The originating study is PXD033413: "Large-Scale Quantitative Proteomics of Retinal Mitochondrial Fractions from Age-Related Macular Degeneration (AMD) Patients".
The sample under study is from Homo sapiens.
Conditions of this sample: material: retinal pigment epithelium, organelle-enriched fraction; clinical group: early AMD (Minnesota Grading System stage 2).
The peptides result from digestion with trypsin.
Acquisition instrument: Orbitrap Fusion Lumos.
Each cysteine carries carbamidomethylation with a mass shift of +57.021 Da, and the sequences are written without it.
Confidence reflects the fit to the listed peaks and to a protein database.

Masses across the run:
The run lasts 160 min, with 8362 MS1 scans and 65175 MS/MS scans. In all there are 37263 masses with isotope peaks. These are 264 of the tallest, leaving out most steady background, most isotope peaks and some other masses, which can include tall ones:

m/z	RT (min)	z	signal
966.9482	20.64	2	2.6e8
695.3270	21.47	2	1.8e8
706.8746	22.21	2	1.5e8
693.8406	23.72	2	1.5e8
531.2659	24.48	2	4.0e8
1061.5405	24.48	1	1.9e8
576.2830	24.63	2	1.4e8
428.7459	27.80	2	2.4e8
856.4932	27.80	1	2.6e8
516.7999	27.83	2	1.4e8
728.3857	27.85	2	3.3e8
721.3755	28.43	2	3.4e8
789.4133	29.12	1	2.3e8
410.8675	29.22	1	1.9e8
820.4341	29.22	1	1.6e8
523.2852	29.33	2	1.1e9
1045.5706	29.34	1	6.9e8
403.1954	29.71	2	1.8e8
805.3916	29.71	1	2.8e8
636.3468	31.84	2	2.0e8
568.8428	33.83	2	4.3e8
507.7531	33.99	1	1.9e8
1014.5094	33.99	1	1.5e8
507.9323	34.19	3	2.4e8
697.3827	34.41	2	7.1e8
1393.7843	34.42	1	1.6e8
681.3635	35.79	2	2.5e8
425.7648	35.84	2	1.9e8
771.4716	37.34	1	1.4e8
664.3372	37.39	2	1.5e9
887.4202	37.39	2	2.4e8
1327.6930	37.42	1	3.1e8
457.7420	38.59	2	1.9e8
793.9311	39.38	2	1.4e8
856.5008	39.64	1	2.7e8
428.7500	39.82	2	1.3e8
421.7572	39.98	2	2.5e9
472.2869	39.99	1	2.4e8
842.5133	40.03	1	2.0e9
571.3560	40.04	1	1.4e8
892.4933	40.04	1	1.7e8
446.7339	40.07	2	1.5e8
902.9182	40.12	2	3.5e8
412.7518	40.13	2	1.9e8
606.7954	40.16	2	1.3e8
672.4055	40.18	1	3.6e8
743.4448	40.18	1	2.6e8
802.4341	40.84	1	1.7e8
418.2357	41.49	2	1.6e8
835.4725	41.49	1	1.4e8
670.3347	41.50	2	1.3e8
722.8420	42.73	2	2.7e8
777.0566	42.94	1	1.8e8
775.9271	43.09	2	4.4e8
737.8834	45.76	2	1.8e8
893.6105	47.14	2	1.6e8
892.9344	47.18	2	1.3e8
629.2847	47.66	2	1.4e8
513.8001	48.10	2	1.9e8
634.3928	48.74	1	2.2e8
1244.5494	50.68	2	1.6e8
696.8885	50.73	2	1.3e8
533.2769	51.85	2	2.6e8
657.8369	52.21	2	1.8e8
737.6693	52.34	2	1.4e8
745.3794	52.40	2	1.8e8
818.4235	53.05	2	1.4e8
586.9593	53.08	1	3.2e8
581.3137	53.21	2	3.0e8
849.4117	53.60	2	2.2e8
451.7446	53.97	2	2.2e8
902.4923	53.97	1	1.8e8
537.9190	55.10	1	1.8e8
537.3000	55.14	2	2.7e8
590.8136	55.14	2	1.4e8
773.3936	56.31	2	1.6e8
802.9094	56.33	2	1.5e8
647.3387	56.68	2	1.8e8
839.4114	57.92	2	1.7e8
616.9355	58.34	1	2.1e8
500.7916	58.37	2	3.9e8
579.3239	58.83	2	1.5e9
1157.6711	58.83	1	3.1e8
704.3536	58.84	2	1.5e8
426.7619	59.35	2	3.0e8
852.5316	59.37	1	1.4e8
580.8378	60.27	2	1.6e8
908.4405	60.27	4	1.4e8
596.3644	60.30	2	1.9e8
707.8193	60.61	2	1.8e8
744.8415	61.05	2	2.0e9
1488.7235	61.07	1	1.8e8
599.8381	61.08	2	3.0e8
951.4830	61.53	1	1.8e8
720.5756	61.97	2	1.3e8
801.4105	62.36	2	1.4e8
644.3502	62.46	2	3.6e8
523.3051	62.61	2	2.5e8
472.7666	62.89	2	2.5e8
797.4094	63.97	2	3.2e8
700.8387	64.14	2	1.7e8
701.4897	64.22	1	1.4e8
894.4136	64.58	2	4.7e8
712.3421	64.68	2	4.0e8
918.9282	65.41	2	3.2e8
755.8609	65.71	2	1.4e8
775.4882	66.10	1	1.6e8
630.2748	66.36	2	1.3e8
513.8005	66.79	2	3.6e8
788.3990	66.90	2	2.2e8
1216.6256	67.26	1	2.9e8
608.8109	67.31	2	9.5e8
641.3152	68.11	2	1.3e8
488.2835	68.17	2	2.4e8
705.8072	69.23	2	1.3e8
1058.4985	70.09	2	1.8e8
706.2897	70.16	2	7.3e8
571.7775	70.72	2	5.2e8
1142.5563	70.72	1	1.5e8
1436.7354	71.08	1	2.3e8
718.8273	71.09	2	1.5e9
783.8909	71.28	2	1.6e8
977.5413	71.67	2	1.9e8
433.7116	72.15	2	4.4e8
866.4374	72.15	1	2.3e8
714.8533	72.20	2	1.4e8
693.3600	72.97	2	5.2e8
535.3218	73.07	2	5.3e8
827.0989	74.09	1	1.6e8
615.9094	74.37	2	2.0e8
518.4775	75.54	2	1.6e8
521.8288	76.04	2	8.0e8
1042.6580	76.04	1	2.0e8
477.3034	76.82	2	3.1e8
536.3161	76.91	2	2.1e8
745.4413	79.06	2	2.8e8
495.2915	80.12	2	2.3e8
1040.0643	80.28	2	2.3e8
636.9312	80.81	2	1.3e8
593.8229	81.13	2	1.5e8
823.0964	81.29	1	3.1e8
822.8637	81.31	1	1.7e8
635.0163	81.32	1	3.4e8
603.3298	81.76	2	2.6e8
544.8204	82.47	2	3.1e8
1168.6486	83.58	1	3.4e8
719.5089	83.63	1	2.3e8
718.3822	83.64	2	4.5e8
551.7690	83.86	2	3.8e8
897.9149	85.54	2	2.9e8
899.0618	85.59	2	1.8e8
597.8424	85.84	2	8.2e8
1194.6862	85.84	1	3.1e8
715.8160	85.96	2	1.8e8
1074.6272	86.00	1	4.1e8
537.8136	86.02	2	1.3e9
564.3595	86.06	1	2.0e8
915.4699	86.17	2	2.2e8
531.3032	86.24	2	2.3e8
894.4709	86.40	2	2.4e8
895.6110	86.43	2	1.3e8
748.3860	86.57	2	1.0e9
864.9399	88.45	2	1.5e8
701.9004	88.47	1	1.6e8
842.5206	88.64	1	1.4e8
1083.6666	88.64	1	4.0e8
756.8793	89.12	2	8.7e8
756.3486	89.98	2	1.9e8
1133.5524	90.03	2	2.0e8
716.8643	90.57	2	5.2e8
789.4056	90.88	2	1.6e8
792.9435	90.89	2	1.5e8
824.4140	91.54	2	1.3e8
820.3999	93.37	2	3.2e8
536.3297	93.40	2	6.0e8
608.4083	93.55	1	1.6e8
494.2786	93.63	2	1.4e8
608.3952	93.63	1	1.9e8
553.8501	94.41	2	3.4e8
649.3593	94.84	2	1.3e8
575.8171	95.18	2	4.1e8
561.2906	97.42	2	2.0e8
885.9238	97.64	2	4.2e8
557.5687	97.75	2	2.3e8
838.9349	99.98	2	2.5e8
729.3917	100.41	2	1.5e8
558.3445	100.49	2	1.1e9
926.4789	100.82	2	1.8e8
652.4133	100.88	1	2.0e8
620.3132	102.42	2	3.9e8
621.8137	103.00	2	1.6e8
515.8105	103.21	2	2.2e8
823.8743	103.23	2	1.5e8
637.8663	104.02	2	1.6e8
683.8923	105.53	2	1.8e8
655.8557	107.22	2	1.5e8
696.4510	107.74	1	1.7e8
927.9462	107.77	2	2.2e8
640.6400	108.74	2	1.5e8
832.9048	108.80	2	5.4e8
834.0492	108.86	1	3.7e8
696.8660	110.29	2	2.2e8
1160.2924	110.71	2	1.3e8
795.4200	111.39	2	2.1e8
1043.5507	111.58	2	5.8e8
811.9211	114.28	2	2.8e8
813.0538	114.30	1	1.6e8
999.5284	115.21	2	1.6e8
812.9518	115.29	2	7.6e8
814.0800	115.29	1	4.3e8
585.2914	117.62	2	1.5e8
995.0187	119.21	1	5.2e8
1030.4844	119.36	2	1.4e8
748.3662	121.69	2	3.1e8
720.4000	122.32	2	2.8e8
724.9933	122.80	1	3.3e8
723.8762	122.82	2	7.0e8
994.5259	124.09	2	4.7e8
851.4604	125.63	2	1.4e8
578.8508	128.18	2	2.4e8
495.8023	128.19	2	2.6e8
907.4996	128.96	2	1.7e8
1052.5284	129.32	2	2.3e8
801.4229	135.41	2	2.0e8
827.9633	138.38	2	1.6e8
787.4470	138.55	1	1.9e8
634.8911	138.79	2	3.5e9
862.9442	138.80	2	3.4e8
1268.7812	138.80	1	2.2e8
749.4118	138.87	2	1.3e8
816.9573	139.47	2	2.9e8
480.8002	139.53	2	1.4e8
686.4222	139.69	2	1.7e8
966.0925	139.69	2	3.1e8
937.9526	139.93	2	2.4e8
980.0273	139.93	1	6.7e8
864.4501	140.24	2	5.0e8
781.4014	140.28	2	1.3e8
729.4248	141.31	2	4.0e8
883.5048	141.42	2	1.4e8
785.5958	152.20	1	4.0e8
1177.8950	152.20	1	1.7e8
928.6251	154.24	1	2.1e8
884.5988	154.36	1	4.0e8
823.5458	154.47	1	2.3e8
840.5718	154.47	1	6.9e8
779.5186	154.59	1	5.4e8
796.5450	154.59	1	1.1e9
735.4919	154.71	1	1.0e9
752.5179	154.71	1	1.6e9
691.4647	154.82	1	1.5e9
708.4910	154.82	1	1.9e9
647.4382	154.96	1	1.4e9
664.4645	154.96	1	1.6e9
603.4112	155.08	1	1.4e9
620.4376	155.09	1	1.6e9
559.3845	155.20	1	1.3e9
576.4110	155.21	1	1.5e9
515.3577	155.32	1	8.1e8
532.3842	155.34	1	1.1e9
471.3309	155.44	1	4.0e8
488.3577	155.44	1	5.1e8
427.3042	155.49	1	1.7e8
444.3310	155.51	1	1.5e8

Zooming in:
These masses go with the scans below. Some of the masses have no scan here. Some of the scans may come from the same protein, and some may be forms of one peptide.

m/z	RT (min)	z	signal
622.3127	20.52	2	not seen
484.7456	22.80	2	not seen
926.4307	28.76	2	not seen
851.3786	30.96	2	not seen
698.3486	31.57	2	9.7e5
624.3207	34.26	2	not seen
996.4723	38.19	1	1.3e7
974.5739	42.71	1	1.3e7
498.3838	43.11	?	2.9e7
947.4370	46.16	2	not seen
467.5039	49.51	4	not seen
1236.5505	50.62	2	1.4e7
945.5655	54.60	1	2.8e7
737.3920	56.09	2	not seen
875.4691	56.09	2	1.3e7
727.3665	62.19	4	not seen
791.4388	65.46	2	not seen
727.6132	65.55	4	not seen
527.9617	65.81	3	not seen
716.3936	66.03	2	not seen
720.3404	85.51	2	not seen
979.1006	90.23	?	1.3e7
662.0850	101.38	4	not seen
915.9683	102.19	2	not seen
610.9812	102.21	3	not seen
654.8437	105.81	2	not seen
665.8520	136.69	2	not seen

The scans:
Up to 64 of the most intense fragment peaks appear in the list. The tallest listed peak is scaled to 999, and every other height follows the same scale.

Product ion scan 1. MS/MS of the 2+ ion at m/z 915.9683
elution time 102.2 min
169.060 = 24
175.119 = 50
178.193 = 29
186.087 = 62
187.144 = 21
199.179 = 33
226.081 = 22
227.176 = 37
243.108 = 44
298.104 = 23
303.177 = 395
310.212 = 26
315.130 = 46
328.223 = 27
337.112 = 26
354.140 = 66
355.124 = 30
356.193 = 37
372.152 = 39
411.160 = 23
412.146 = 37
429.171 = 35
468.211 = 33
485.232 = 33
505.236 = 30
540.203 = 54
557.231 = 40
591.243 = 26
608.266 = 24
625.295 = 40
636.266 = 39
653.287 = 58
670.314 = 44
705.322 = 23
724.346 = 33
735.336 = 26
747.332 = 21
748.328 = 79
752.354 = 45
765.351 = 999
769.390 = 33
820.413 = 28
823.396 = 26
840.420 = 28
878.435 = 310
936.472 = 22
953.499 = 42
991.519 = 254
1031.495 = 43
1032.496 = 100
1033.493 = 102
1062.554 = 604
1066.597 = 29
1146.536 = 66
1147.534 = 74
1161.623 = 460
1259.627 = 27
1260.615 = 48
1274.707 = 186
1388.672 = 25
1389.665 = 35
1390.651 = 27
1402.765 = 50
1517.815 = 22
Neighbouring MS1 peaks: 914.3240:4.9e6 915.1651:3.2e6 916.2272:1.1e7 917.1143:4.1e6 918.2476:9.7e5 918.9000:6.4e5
First choice: GQENQLVALIPYSDQR
P(correct): 0.99
Protein: Transmembrane protein 106B (TMEM106B, Q9NUM4)
Assignments: 169.060 b2-17, 175.119 y1, 186.087 b2, 199.179 internal LI-28, 227.176 internal LI, 243.108 internal NQ, 298.104 b3-17, 303.177 y2, 315.130 b3, 354.140 internal QEN-18, 356.193 internal NQL, 372.152 internal QEN, 411.160 b4-18, 412.146 b4-17, 429.171 b4, 485.232 internal ENQL, 505.236 y4, 540.203 b5-17, 557.231 b5, 591.243 internal PYSDQ, 653.287 b6-17, 670.314 b6, 748.328 y6-17, 752.354 b7-17, 765.351 y6, 823.396 b8-17, 840.420 b8, 878.435 y7, 936.472 b9-17, 953.499 b9, 991.519 y8, 1062.554 y9, 1161.623 y10, 1274.707 y11, 1402.765 y12

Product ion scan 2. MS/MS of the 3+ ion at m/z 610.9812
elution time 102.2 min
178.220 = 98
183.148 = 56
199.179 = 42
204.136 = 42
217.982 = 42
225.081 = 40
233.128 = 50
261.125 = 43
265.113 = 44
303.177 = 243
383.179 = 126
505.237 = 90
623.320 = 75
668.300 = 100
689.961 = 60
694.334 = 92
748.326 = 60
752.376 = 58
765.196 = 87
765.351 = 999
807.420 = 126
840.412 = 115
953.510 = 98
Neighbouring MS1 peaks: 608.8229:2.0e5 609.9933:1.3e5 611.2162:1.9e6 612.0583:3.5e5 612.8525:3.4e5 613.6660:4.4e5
The same neutral mass as scan 1, at another charge and at about the same time. Recurring here: that scan's b8, b9, y2, y4 and y6.
First choice: GQENQLVALIPYSDQR
P(correct): 0.90
Protein: Transmembrane protein 106B (TMEM106B, Q9NUM4)
Assignments: 233.128 internal PY-28, 261.125 internal PY, 303.177 y2, 383.179 y6^2, 505.237 y4, 668.300 y5, 748.326 y6-17, 765.351 y6, 840.412 b8, 953.510 b9

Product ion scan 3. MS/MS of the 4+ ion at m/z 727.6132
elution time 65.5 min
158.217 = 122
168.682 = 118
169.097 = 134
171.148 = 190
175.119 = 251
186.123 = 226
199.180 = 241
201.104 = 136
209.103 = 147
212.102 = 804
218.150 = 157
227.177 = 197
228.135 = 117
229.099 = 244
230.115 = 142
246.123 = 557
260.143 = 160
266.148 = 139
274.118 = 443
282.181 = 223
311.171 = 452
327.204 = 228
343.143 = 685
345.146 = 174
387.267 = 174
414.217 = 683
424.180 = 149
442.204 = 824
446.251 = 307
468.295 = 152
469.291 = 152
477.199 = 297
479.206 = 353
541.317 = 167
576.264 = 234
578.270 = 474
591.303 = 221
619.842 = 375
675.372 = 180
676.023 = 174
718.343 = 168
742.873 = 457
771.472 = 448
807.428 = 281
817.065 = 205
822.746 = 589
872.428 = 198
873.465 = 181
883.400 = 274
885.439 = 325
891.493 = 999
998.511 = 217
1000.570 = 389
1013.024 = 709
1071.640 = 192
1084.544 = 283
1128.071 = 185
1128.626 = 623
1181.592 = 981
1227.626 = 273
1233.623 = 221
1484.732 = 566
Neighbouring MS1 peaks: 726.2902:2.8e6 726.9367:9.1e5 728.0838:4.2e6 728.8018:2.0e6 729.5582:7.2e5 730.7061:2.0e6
First choice: MPNVPN(+0.98)TQPAIMKPTEEHPAYTQIAK
P(correct): 0.50
Not ruled out: MPNVPNTQ(+0.98)PAIMKPTEEHPAYTQIAK (prob. 0.40)
Localization is not certain.
Protein: Secretory carrier-associated membrane protein 1 (SCAMP1, O15126)
Assignments (top candidate): 201.104 a2, 218.150 y2, 229.099 b2, 282.181 internal PAI, 311.171 internal PNV, 327.204 internal KPT, 343.143 b3, 414.217 a4, 442.204 b4, 446.251 y8^2, 541.317 internal PAIMK, 742.873 y13^2, 817.065 b22^3, 822.746 y22^3, 872.428 y15^2, 883.400 b8, 891.493 y8, 1013.024 y18^2, 1233.623 y22^2, 1484.732 y13

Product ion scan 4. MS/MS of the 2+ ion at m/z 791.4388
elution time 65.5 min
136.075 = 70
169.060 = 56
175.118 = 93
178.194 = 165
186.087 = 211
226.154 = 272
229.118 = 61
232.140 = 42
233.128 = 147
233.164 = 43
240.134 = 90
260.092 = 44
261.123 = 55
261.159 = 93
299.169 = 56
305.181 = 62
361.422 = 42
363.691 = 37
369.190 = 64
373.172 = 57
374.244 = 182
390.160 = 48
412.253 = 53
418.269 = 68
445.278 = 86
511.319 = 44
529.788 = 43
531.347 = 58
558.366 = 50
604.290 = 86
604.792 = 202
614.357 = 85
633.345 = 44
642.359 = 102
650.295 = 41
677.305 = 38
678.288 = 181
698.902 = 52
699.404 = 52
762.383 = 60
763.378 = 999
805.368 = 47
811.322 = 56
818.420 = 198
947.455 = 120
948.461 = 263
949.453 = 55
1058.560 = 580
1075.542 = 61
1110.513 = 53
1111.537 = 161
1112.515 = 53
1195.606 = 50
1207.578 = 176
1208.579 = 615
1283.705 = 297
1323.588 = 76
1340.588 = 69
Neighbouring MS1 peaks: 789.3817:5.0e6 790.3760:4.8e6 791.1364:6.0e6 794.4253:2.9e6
First choice: GQLPKPFAEGPLATR
P(correct): 0.90
Protein: Alpha-1,2-mannosyltransferase ALG9 (ALG9, Q9H6U8)
Assignments: 169.060 b2-17, 175.118 y1, 186.087 b2, 299.169 b3, 363.691 y7-17^2, 529.788 y10^2, 614.357 y6, 633.345 y12-18^2, 642.359 y12^2, 698.902 y13^2, 699.404 y13^2+i, 1058.560 y10, 1283.705 y12

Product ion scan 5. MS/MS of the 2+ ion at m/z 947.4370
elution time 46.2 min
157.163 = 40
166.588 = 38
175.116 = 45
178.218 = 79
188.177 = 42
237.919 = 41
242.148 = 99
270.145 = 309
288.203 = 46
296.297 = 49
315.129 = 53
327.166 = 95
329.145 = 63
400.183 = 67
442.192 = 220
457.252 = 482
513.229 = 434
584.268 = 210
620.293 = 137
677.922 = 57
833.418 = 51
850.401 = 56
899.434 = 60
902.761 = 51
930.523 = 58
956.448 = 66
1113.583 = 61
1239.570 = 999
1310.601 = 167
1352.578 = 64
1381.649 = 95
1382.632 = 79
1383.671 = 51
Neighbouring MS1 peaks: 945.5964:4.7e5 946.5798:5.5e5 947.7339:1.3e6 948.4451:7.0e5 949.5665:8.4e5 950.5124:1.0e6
First choice: (+42.01)-AGVGDAAAPGEGGGGGVDGPQR
P(correct): 0.90
Protein: Transmembrane anterior posterior transformation protein 1 homolog (TAPT1, Q6NXT6)
Assignments: 175.116 y1, 242.148 a3, 270.145 b3, 315.129 internal GDAA, 327.166 b4, 329.145 internal GVGD, 442.192 b5, 457.252 y4, 513.229 b6, 584.268 b7, 620.293 y14^2, 899.434 y10, 956.448 y11, 1239.570 y14, 1310.601 y15, 1381.649 y16

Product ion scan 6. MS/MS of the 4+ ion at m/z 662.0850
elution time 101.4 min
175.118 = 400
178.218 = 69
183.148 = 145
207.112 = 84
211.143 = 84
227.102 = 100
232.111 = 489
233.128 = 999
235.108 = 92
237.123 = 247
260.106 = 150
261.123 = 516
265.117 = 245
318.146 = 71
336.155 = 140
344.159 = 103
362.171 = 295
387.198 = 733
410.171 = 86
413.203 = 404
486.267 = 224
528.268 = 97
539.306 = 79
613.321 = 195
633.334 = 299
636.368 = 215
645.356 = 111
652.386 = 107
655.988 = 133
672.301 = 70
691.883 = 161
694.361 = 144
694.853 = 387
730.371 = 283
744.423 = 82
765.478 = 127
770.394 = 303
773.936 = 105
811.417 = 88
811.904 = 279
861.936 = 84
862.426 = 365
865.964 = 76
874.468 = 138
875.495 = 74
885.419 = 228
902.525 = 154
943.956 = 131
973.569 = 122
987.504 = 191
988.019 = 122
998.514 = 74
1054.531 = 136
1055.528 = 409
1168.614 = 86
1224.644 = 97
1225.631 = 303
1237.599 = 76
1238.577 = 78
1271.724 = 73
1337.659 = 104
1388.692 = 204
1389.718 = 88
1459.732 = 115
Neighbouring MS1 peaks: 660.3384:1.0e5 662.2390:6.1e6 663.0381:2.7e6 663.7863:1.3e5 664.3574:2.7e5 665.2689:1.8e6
First choice: CVPLSDPESNFQGLQAHLLQHVR
P(correct): 0.99
Protein: GDH/6PGL endoplasmic bifunctional protein (H6PD, O95479)
Assignments: 175.118 y1, 232.111 a2, 260.106 b2, 413.203 internal PLSD, 539.306 y4, 636.368 y11^2, 652.386 y5, 672.301 b6, 691.883 y12-17^2, 765.478 y6, 773.936 y13^2, 865.964 y15-17^2, 874.468 y15^2, 902.525 y7, 973.569 y8, 987.504 y17^2, 1271.724 y11

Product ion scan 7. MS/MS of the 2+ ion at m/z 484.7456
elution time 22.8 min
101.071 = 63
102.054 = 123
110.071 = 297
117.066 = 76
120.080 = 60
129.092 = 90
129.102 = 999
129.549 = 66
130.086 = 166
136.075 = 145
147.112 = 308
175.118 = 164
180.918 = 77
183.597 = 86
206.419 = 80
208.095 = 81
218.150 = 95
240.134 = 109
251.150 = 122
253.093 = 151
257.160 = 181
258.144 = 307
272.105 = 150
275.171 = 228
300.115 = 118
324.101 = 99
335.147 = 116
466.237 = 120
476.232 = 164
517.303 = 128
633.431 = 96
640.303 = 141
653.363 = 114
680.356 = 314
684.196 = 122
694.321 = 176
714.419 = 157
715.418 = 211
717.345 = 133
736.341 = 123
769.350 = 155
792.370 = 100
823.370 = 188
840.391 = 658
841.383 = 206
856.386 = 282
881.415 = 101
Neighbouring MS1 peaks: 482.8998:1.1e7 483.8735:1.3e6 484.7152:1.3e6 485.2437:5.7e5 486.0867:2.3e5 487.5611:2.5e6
First choice: KCYLEQK
P(correct): 0.99
Protein: Lanosterol 14-alpha demethylase (CYP51A1, Q16850)
Assignments: 101.071 immonium Q, 102.054 immonium E, 129.102 y1-18, 130.086 y1-17, 136.075 immonium Y, 147.112 y1, 257.160 y2-18, 258.144 y2-17, 272.105 b2-17, 275.171 y2, 476.232 p-17^2, 517.303 y4, 680.356 y5, 694.321 b5, 823.370 y6-17, 840.391 y6

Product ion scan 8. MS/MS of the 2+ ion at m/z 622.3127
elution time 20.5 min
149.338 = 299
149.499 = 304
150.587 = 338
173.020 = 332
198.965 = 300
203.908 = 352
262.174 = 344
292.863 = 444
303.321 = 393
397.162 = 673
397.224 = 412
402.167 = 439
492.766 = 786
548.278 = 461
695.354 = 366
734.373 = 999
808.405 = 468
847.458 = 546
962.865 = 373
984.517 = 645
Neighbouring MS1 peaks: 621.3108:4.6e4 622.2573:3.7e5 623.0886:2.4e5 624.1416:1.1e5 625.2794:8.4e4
First choice: MQHLSEGTKGR
P(correct): 0.90
Protein: Acyl-CoA-binding domain-containing protein 5 (ACBD5, Q5T8D3)
Assignments: 397.162 b3, 492.766 y9^2, 548.278 y10-17^2, 734.373 y7, 847.458 y8, 984.517 y9

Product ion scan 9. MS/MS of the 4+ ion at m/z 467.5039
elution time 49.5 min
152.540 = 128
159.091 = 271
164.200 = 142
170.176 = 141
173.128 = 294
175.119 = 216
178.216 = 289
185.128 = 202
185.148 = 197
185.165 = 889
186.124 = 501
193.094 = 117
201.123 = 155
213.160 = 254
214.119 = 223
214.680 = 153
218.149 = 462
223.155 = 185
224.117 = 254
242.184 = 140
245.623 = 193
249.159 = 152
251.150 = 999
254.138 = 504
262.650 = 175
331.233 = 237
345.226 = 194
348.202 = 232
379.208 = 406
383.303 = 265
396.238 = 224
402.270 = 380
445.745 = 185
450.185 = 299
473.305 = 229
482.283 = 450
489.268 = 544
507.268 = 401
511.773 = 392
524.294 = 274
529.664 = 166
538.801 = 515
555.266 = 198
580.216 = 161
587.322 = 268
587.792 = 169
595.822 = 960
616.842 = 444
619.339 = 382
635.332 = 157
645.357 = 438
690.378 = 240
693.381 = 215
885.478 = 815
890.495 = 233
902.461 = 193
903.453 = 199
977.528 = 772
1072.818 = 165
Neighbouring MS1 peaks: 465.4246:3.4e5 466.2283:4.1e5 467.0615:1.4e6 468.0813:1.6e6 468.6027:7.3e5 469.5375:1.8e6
First choice: LHQQQPLHPEWAALAK
P(correct): 0.99
Protein: Methylmalonyl-CoA mutase, mitochondrial (MMUT, P22033)
Assignments: 159.091 immonium W, 201.123 y2-17, 218.149 y2, 223.155 a2, 245.623 b4-17^2, 251.150 b2, 254.138 b4^2, 331.233 y3, 348.202 internal PLH, 379.208 b3, 402.270 y4, 473.305 y5, 507.268 b4, 511.773 y9^2, 616.842 y11^2, 635.332 b5, 885.478 y8

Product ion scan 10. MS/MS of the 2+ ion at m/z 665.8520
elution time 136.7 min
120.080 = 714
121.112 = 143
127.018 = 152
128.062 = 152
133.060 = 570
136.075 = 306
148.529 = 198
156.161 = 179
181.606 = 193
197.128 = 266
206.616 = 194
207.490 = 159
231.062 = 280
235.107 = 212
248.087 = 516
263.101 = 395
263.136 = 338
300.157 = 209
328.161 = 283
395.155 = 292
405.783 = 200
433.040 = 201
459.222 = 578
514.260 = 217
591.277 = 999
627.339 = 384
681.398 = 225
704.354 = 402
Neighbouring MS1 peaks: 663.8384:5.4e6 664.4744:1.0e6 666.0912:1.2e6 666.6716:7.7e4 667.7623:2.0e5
First choice: ISVNNVLPVFDN
P(correct): 0.90
Protein: Cathepsin D (CTSD, P07339)
Assignments: 120.080 immonium F, 133.060 y1, 197.128 internal PV, 231.062 y2-17, 235.107 internal FD-28, 248.087 y2, 263.101 internal FD, 328.161 internal VNN, 395.155 y3, 459.222 internal PVFD, 591.277 y5, 627.339 b6, 704.354 y6

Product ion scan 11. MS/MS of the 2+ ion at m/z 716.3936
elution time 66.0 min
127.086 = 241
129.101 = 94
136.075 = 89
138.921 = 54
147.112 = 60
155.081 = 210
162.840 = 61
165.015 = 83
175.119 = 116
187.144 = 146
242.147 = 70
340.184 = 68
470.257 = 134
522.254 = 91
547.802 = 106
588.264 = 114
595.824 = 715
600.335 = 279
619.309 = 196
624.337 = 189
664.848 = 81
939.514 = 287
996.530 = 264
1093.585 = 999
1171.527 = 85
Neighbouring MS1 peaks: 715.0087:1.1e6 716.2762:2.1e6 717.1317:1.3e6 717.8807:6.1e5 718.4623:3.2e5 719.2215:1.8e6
First choice: LAGPPGPELPVAGEK
P(correct): 0.99
Protein: FYVE and coiled-coil domain-containing protein 1 (FYCO1, Q9BQS8)
Assignments: 127.086 internal GP-28, 129.101 y1-18, 147.112 y1, 155.081 internal GP, 242.147 b3, 340.184 internal PEL, 470.257 y9^2, 595.824 y12^2, 600.335 y6, 624.337 y13^2, 939.514 y9, 996.530 y10, 1093.585 y11

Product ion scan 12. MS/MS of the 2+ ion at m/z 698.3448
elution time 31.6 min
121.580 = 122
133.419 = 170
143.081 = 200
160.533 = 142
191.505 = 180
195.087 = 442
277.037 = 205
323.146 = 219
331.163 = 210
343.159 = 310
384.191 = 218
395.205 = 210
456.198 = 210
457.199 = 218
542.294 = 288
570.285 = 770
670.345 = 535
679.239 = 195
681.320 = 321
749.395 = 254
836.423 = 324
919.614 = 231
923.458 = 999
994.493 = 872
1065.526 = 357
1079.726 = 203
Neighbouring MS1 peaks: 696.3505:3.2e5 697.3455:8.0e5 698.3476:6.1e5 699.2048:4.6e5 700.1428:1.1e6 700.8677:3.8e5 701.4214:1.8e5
First choice: AASTAASSAAQNAFK
P(correct): 0.90
Protein: Secretory carrier-associated membrane protein 1 (SCAMP1, O15126)
Assignments: 143.081 b2, 331.163 b4, 384.191 b5-18, 749.395 y7, 836.423 y8, 923.458 y9, 994.493 y10, 1065.526 y11

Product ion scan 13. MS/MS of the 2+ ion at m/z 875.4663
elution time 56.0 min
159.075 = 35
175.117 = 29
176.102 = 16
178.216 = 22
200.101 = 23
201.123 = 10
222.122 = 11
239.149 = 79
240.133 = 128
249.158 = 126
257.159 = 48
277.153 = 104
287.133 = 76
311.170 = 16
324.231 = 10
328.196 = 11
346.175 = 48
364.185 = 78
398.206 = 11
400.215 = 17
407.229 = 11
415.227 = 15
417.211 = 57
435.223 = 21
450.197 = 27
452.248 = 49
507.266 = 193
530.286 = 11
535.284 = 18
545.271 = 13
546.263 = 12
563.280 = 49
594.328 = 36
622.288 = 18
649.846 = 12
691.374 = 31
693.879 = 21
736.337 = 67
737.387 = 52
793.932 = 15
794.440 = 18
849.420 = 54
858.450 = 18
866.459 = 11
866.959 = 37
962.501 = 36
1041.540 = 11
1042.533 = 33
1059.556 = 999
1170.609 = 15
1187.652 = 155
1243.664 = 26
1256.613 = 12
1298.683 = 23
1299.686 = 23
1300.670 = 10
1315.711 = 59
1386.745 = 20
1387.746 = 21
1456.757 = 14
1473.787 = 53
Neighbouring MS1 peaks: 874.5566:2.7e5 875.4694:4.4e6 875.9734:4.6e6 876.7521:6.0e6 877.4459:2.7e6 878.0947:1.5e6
First choice: YLSAQKPLLNDGQFR
P(correct): 0.99
Protein: Carnitine O-palmitoyltransferase 2, mitochondrial (CPT2, P23786)
Assignments: 159.075 internal SA, 175.117 y1, 200.101 internal AQ, 201.123 internal LS, 249.158 a2, 257.159 internal QK, 277.153 b2, 287.133 internal SAQ, 328.196 internal AQK, 346.175 b3-18, 364.185 b3, 400.215 internal LSAQ, 407.229 a4, 415.227 internal SAQK, 417.211 b4-18, 435.223 b4, 507.266 y4, 530.286 y9^2, 535.284 a5, 545.271 b5-18, 563.280 b5, 594.328 y10^2, 622.288 y5, 649.846 y11-17^2, 691.374 b6, 693.879 y12^2, 736.337 y6, 737.387 y13^2, 793.932 y14^2, 794.440 y14^2+i, 849.420 y7, 866.459 p-18^2, 866.959 p-17^2, 962.501 y8, 1041.540 y9-18, 1042.533 y9-17, 1059.556 y9, 1170.609 y10-17, 1187.652 y10, 1243.664 b11, 1298.683 y11-17, 1299.686 y11-17+i, 1300.670 b12, 1315.711 y11, 1386.745 y12, 1387.746 y12+i, 1456.757 y13-17, 1473.787 y13

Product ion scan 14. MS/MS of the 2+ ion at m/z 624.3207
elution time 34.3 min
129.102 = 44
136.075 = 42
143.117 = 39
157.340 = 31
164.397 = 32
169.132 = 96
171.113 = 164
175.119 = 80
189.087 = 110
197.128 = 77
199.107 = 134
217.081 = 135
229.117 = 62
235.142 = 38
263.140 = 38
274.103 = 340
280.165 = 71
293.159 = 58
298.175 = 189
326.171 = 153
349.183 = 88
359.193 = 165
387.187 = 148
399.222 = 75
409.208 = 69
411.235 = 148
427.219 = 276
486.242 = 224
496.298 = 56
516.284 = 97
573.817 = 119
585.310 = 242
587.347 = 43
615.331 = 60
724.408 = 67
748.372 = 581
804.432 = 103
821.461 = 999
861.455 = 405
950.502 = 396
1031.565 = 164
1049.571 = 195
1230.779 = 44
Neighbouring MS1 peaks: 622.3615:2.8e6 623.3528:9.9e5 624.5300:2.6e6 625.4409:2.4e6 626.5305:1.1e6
First choice: SEGLLYVHSSR
P(correct): 0.99
Protein: Cytochrome c oxidase assembly factor 1 homolog (COA1, Q9GZY4)
Assignments: 136.075 immonium Y, 143.117 internal GL-28, 171.113 internal GL, 175.119 y1, 189.087 a2, 217.081 b2, 235.142 internal YV-28, 263.140 internal YV, 274.103 b3, 293.159 y5^2, 349.183 y3, 359.193 a4, 387.187 b4, 486.242 y4, 516.284 y9^2, 585.310 y5, 748.372 y6, 861.455 y7, 1031.565 y9
Further peaks fit a co-eluting peptide: TPVEPEVAIHR/2 at m/z 624.34, with 199.107 b2, 298.175 b3, 427.219 b4, 496.298 y4, 724.408 y6, 821.461 y7, 950.502 y8, 1049.571 y9

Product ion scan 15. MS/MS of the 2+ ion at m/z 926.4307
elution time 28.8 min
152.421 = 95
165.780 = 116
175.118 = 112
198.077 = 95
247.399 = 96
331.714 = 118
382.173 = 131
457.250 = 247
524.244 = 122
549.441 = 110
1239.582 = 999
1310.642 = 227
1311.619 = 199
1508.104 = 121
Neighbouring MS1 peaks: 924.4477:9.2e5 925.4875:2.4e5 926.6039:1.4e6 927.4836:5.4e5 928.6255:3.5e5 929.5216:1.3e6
Against scan 5, this peptide measures about 42.01 Da lighter. Shared peaks include scan 5's y1, y4 and y14.
First choice: AGVGDAAAPGEGGGGGVDGPQR
P(correct): 0.60
Protein: Transmembrane anterior posterior transformation protein 1 homolog (TAPT1, Q6NXT6), if the peptide is right
Assignments: 175.118 y1, 382.173 b5-18, 457.250 y4, 524.244 b7-18, 1239.582 y14

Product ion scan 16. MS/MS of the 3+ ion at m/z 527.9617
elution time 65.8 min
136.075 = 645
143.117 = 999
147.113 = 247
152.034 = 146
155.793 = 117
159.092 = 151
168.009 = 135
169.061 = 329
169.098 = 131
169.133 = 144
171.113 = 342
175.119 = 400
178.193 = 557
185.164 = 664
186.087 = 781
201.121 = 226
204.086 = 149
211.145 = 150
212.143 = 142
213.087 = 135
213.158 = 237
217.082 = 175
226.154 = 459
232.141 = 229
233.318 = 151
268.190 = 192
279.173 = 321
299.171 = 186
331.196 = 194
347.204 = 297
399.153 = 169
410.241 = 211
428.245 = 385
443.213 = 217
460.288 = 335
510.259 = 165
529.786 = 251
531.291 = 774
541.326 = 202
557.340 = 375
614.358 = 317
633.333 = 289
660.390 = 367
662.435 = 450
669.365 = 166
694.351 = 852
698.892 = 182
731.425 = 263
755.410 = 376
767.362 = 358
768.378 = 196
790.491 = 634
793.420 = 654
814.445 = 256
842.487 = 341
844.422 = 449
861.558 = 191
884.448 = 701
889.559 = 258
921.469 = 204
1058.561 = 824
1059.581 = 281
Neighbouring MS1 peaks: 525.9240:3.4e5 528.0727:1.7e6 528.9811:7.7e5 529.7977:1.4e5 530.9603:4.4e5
The same neutral mass as scan 4, at another charge and at about the same time. Recurring here: scan 4's b2, b3, y1, y6, y10 and y10^2.
First choice: GQLPKPFAEGPLATR
P(correct): 0.99
Protein: Alpha-1,2-mannosyltransferase ALG9 (ALG9, Q9H6U8)
Assignments: 169.061 b2-17, 175.119 y1, 186.087 b2, 279.173 y5^2, 299.171 b3, 347.204 y3, 460.288 y4, 529.786 y10^2, 557.340 y5, 614.358 y6, 814.445 y8, 1058.561 y10

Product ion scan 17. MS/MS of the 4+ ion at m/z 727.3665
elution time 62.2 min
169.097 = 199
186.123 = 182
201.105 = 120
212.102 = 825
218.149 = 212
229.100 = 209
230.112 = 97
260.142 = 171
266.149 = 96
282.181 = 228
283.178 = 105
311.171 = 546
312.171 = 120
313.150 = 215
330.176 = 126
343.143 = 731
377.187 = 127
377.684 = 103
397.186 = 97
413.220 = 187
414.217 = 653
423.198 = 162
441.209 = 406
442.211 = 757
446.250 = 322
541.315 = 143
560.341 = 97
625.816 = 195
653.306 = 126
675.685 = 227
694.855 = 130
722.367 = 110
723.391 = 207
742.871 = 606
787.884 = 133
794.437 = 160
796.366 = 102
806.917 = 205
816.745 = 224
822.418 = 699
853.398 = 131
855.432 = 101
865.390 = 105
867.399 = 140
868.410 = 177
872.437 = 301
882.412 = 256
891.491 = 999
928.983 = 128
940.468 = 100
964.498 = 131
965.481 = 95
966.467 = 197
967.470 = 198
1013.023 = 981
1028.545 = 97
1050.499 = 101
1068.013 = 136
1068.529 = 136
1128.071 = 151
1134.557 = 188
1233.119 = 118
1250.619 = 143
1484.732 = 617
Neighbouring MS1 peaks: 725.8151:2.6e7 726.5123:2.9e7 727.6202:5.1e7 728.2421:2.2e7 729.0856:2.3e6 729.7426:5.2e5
First choice: MPNVPNTQPAIMKPTEEHPAYTQIAK
P(correct): 0.99
Protein: Secretory carrier-associated membrane protein 1 (SCAMP1, O15126)
Assignments: 169.097 internal PA, 201.105 a2, 212.102 internal PN, 218.149 y2, 229.100 b2, 230.112 internal TQ, 260.142 internal MK, 282.181 internal PAI, 311.171 internal PNV, 313.150 internal PNT, 343.143 b3, 413.220 internal PAIM, 414.217 a4, 441.209 internal PNTQ, 442.211 b4, 446.250 y8^2, 541.315 internal PAIMK, 560.341 y5, 653.306 b6, 675.685 y18^3, 742.871 y13^2, 794.437 y7, 806.917 y14^2, 822.418 y22^3, 865.390 b8-17, 872.437 y15^2, 882.412 b8, 891.491 y8, 928.983 y16^2, 964.498 y17^2, 1013.023 y18^2, 1028.545 y9, 1050.499 b10, 1233.119 y22^2, 1484.732 y13

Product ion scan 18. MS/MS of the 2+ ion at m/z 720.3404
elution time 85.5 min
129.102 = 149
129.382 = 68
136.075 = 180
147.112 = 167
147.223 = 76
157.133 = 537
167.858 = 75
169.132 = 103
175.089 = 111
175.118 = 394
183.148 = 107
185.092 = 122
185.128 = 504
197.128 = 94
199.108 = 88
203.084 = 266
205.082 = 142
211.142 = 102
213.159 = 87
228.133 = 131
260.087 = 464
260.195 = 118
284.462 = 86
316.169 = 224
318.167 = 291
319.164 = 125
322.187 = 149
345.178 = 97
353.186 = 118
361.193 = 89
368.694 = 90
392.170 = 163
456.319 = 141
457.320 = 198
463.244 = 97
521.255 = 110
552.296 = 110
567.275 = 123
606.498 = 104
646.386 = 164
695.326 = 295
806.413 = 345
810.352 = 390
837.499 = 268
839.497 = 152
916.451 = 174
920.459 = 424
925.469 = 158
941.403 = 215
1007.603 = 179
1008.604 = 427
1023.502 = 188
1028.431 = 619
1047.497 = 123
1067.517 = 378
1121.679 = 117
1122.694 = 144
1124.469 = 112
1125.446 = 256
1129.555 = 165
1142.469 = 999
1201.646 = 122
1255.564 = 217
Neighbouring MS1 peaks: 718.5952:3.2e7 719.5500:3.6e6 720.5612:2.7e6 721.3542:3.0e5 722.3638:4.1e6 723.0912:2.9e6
First choice: ALINSMDQNMFR
P(correct): 0.99
Protein: Protein kinase C theta type (PRKCQ, Q04759)
Assignments: 157.133 a2, 175.118 y1, 185.128 b2, 322.187 y2, 567.275 y4, 695.326 y5, 810.352 y6, 941.403 y7, 1028.431 y8, 1124.469 y9-18, 1125.446 y9-17, 1142.469 y9, 1255.564 y10

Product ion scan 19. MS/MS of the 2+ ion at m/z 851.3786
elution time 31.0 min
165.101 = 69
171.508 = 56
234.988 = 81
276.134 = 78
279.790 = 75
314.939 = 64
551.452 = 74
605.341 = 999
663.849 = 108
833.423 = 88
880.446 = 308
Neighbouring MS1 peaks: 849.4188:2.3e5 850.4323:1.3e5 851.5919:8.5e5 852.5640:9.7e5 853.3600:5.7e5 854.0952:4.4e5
First choice: FQEQECPPSPEPTR
P(correct): 0.60
Protein: Ras-related protein R-Ras2 (RRAS2, P62070), if the peptide is right
Assignments: 276.134 b2, 880.446 y8

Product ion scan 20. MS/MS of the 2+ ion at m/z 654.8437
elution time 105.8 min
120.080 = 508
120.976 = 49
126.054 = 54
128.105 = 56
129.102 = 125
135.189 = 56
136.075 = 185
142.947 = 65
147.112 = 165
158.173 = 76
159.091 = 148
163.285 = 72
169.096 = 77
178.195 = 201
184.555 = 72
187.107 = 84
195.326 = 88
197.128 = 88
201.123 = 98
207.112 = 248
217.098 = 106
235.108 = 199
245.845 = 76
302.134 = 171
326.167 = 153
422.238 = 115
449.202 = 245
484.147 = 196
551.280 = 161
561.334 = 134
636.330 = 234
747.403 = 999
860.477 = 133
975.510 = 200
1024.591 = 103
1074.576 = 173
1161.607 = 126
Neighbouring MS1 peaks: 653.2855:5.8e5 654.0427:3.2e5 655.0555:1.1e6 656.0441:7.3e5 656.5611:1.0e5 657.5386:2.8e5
First choice: FSVDIPVEFQK
P(correct): 0.99
Protein: Secretory carrier-associated membrane protein 1 (SCAMP1, O15126)
Assignments: 120.080 immonium F, 129.102 y1-18, 147.112 y1, 169.096 internal SV-18, 187.107 internal SV, 197.128 internal PV, 207.112 a2, 217.098 b2-18, 235.108 b2, 302.134 internal SVD, 326.167 internal DIP, 422.238 y3, 449.202 b4, 551.280 y4, 747.403 y6, 860.477 y7, 975.510 y8, 1074.576 y9, 1161.607 y10

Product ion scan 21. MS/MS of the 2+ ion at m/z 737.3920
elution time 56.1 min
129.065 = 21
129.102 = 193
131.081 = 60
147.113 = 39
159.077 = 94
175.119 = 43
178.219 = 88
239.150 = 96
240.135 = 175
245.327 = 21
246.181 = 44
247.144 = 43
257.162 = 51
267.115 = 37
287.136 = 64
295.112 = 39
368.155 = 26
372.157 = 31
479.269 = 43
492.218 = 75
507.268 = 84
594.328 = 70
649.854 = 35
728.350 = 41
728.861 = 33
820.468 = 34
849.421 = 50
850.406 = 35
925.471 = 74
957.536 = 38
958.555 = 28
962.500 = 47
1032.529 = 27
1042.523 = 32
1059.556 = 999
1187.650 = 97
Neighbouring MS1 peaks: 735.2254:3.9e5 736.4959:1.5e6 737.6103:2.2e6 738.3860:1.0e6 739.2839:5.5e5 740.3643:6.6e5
Against scan 13, this peptide measures about 276.15 Da lighter. The peaks in common include scan 13's y1, y4, y7, y8, y9, y10 and y10^2. Moved by the same mass: scan 13's b4 to 159.077 (b2 here), b5 to 287.136 (b3 here).
First choice: SAQKPLLNDGQFR
P(correct): 0.99
Protein: Carnitine O-palmitoyltransferase 2, mitochondrial (CPT2, P23786)
Assignments: 131.081 a2, 159.077 b2, 175.119 y1, 257.162 internal QK, 287.136 b3, 507.268 y4, 594.328 y10^2, 849.421 y7, 962.500 y8, 1042.523 y9-17, 1059.556 y9, 1187.650 y10

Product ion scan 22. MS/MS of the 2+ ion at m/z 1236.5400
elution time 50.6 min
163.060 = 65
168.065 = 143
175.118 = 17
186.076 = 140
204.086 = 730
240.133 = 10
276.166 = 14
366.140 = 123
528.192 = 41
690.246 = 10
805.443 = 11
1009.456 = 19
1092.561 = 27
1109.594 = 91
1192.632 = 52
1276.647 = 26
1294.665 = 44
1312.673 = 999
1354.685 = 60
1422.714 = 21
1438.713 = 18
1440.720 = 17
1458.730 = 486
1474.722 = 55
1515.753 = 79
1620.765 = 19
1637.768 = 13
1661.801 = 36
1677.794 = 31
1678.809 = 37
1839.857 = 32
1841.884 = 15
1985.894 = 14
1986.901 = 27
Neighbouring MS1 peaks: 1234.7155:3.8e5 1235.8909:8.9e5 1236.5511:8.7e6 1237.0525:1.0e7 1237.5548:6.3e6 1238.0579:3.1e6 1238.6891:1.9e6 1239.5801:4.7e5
First choice: GSLSYLN(+1362.48)VTR
P(correct): 0.90
Protein: Cathepsin D (CTSD, P07339)
Assignments: 168.065 HexNAc-2H2O, 175.118 y1, 186.076 HexNAc-H2O, 204.086 HexNAc, 240.133 b3-18, 276.166 y2, 366.140 HexHexNAc, 528.192 Hex2HexNAc, 1109.594 Y0, 1312.673 Y1, 1458.730 Y1+Fuc, 1515.753 Y2, 1661.801 Y2+Fuc, 1677.794 Y3, 1678.809 Y3+i, 1839.857 Y4

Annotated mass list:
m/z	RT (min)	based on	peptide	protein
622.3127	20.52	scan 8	MQHLSEGTKGR	ACBD5
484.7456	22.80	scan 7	KCYLEQK	CYP51A1
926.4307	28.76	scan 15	AGVGDAAAPGEGGGGGVDGPQR (uncertain)	TAPT1, if the peptide is right
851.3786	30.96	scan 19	FQEQECPPSPEPTR (uncertain)	RRAS2, if the peptide is right
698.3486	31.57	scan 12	AASTAASSAAQNAFK	SCAMP1
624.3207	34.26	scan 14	SEGLLYVHSSR	COA1
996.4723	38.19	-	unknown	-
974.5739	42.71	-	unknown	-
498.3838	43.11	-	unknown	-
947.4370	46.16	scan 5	(+42.01)-AGVGDAAAPGEGGGGGVDGPQR	TAPT1
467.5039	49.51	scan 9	LHQQQPLHPEWAALAK	MMUT
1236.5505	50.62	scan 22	GSLSYLN(+1362.48)VTR	CTSD
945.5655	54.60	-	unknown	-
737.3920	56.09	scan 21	SAQKPLLNDGQFR	CPT2
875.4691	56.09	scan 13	YLSAQKPLLNDGQFR	CPT2
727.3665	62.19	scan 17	MPNVPNTQPAIMKPTEEHPAYTQIAK	SCAMP1
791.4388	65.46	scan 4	GQLPKPFAEGPLATR	ALG9
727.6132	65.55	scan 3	MPNVPN(+0.98)TQPAIMKPTEEHPAYTQIAK (site uncertain)	SCAMP1
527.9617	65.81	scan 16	GQLPKPFAEGPLATR	ALG9
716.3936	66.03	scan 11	LAGPPGPELPVAGEK	FYCO1
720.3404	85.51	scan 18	ALINSMDQNMFR	PRKCQ
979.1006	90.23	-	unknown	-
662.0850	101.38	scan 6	CVPLSDPESNFQGLQAHLLQHVR	H6PD
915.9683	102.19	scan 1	GQENQLVALIPYSDQR	TMEM106B
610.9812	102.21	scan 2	GQENQLVALIPYSDQR	TMEM106B
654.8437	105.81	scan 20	FSVDIPVEFQK	SCAMP1
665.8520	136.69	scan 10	ISVNNVLPVFDN	CTSD

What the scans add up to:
- Scans 3, 12, 17 and 20: 3 peptides of Secretory carrier-associated membrane protein 1 (SCAMP1, O15126). These scans cover residues 53-78, 137-147 and 320-334 of its 338 residues.
- Scans 10 and 22: 2 peptides of Cathepsin D (CTSD, P07339). These scans cover residues 206-217 and 257-266 of its 412 residues.
- Scans 13 and 21: 2 peptides of Carnitine O-palmitoyltransferase 2, mitochondrial (CPT2, P23786). These scans cover residues 64-78 of its 658 residues.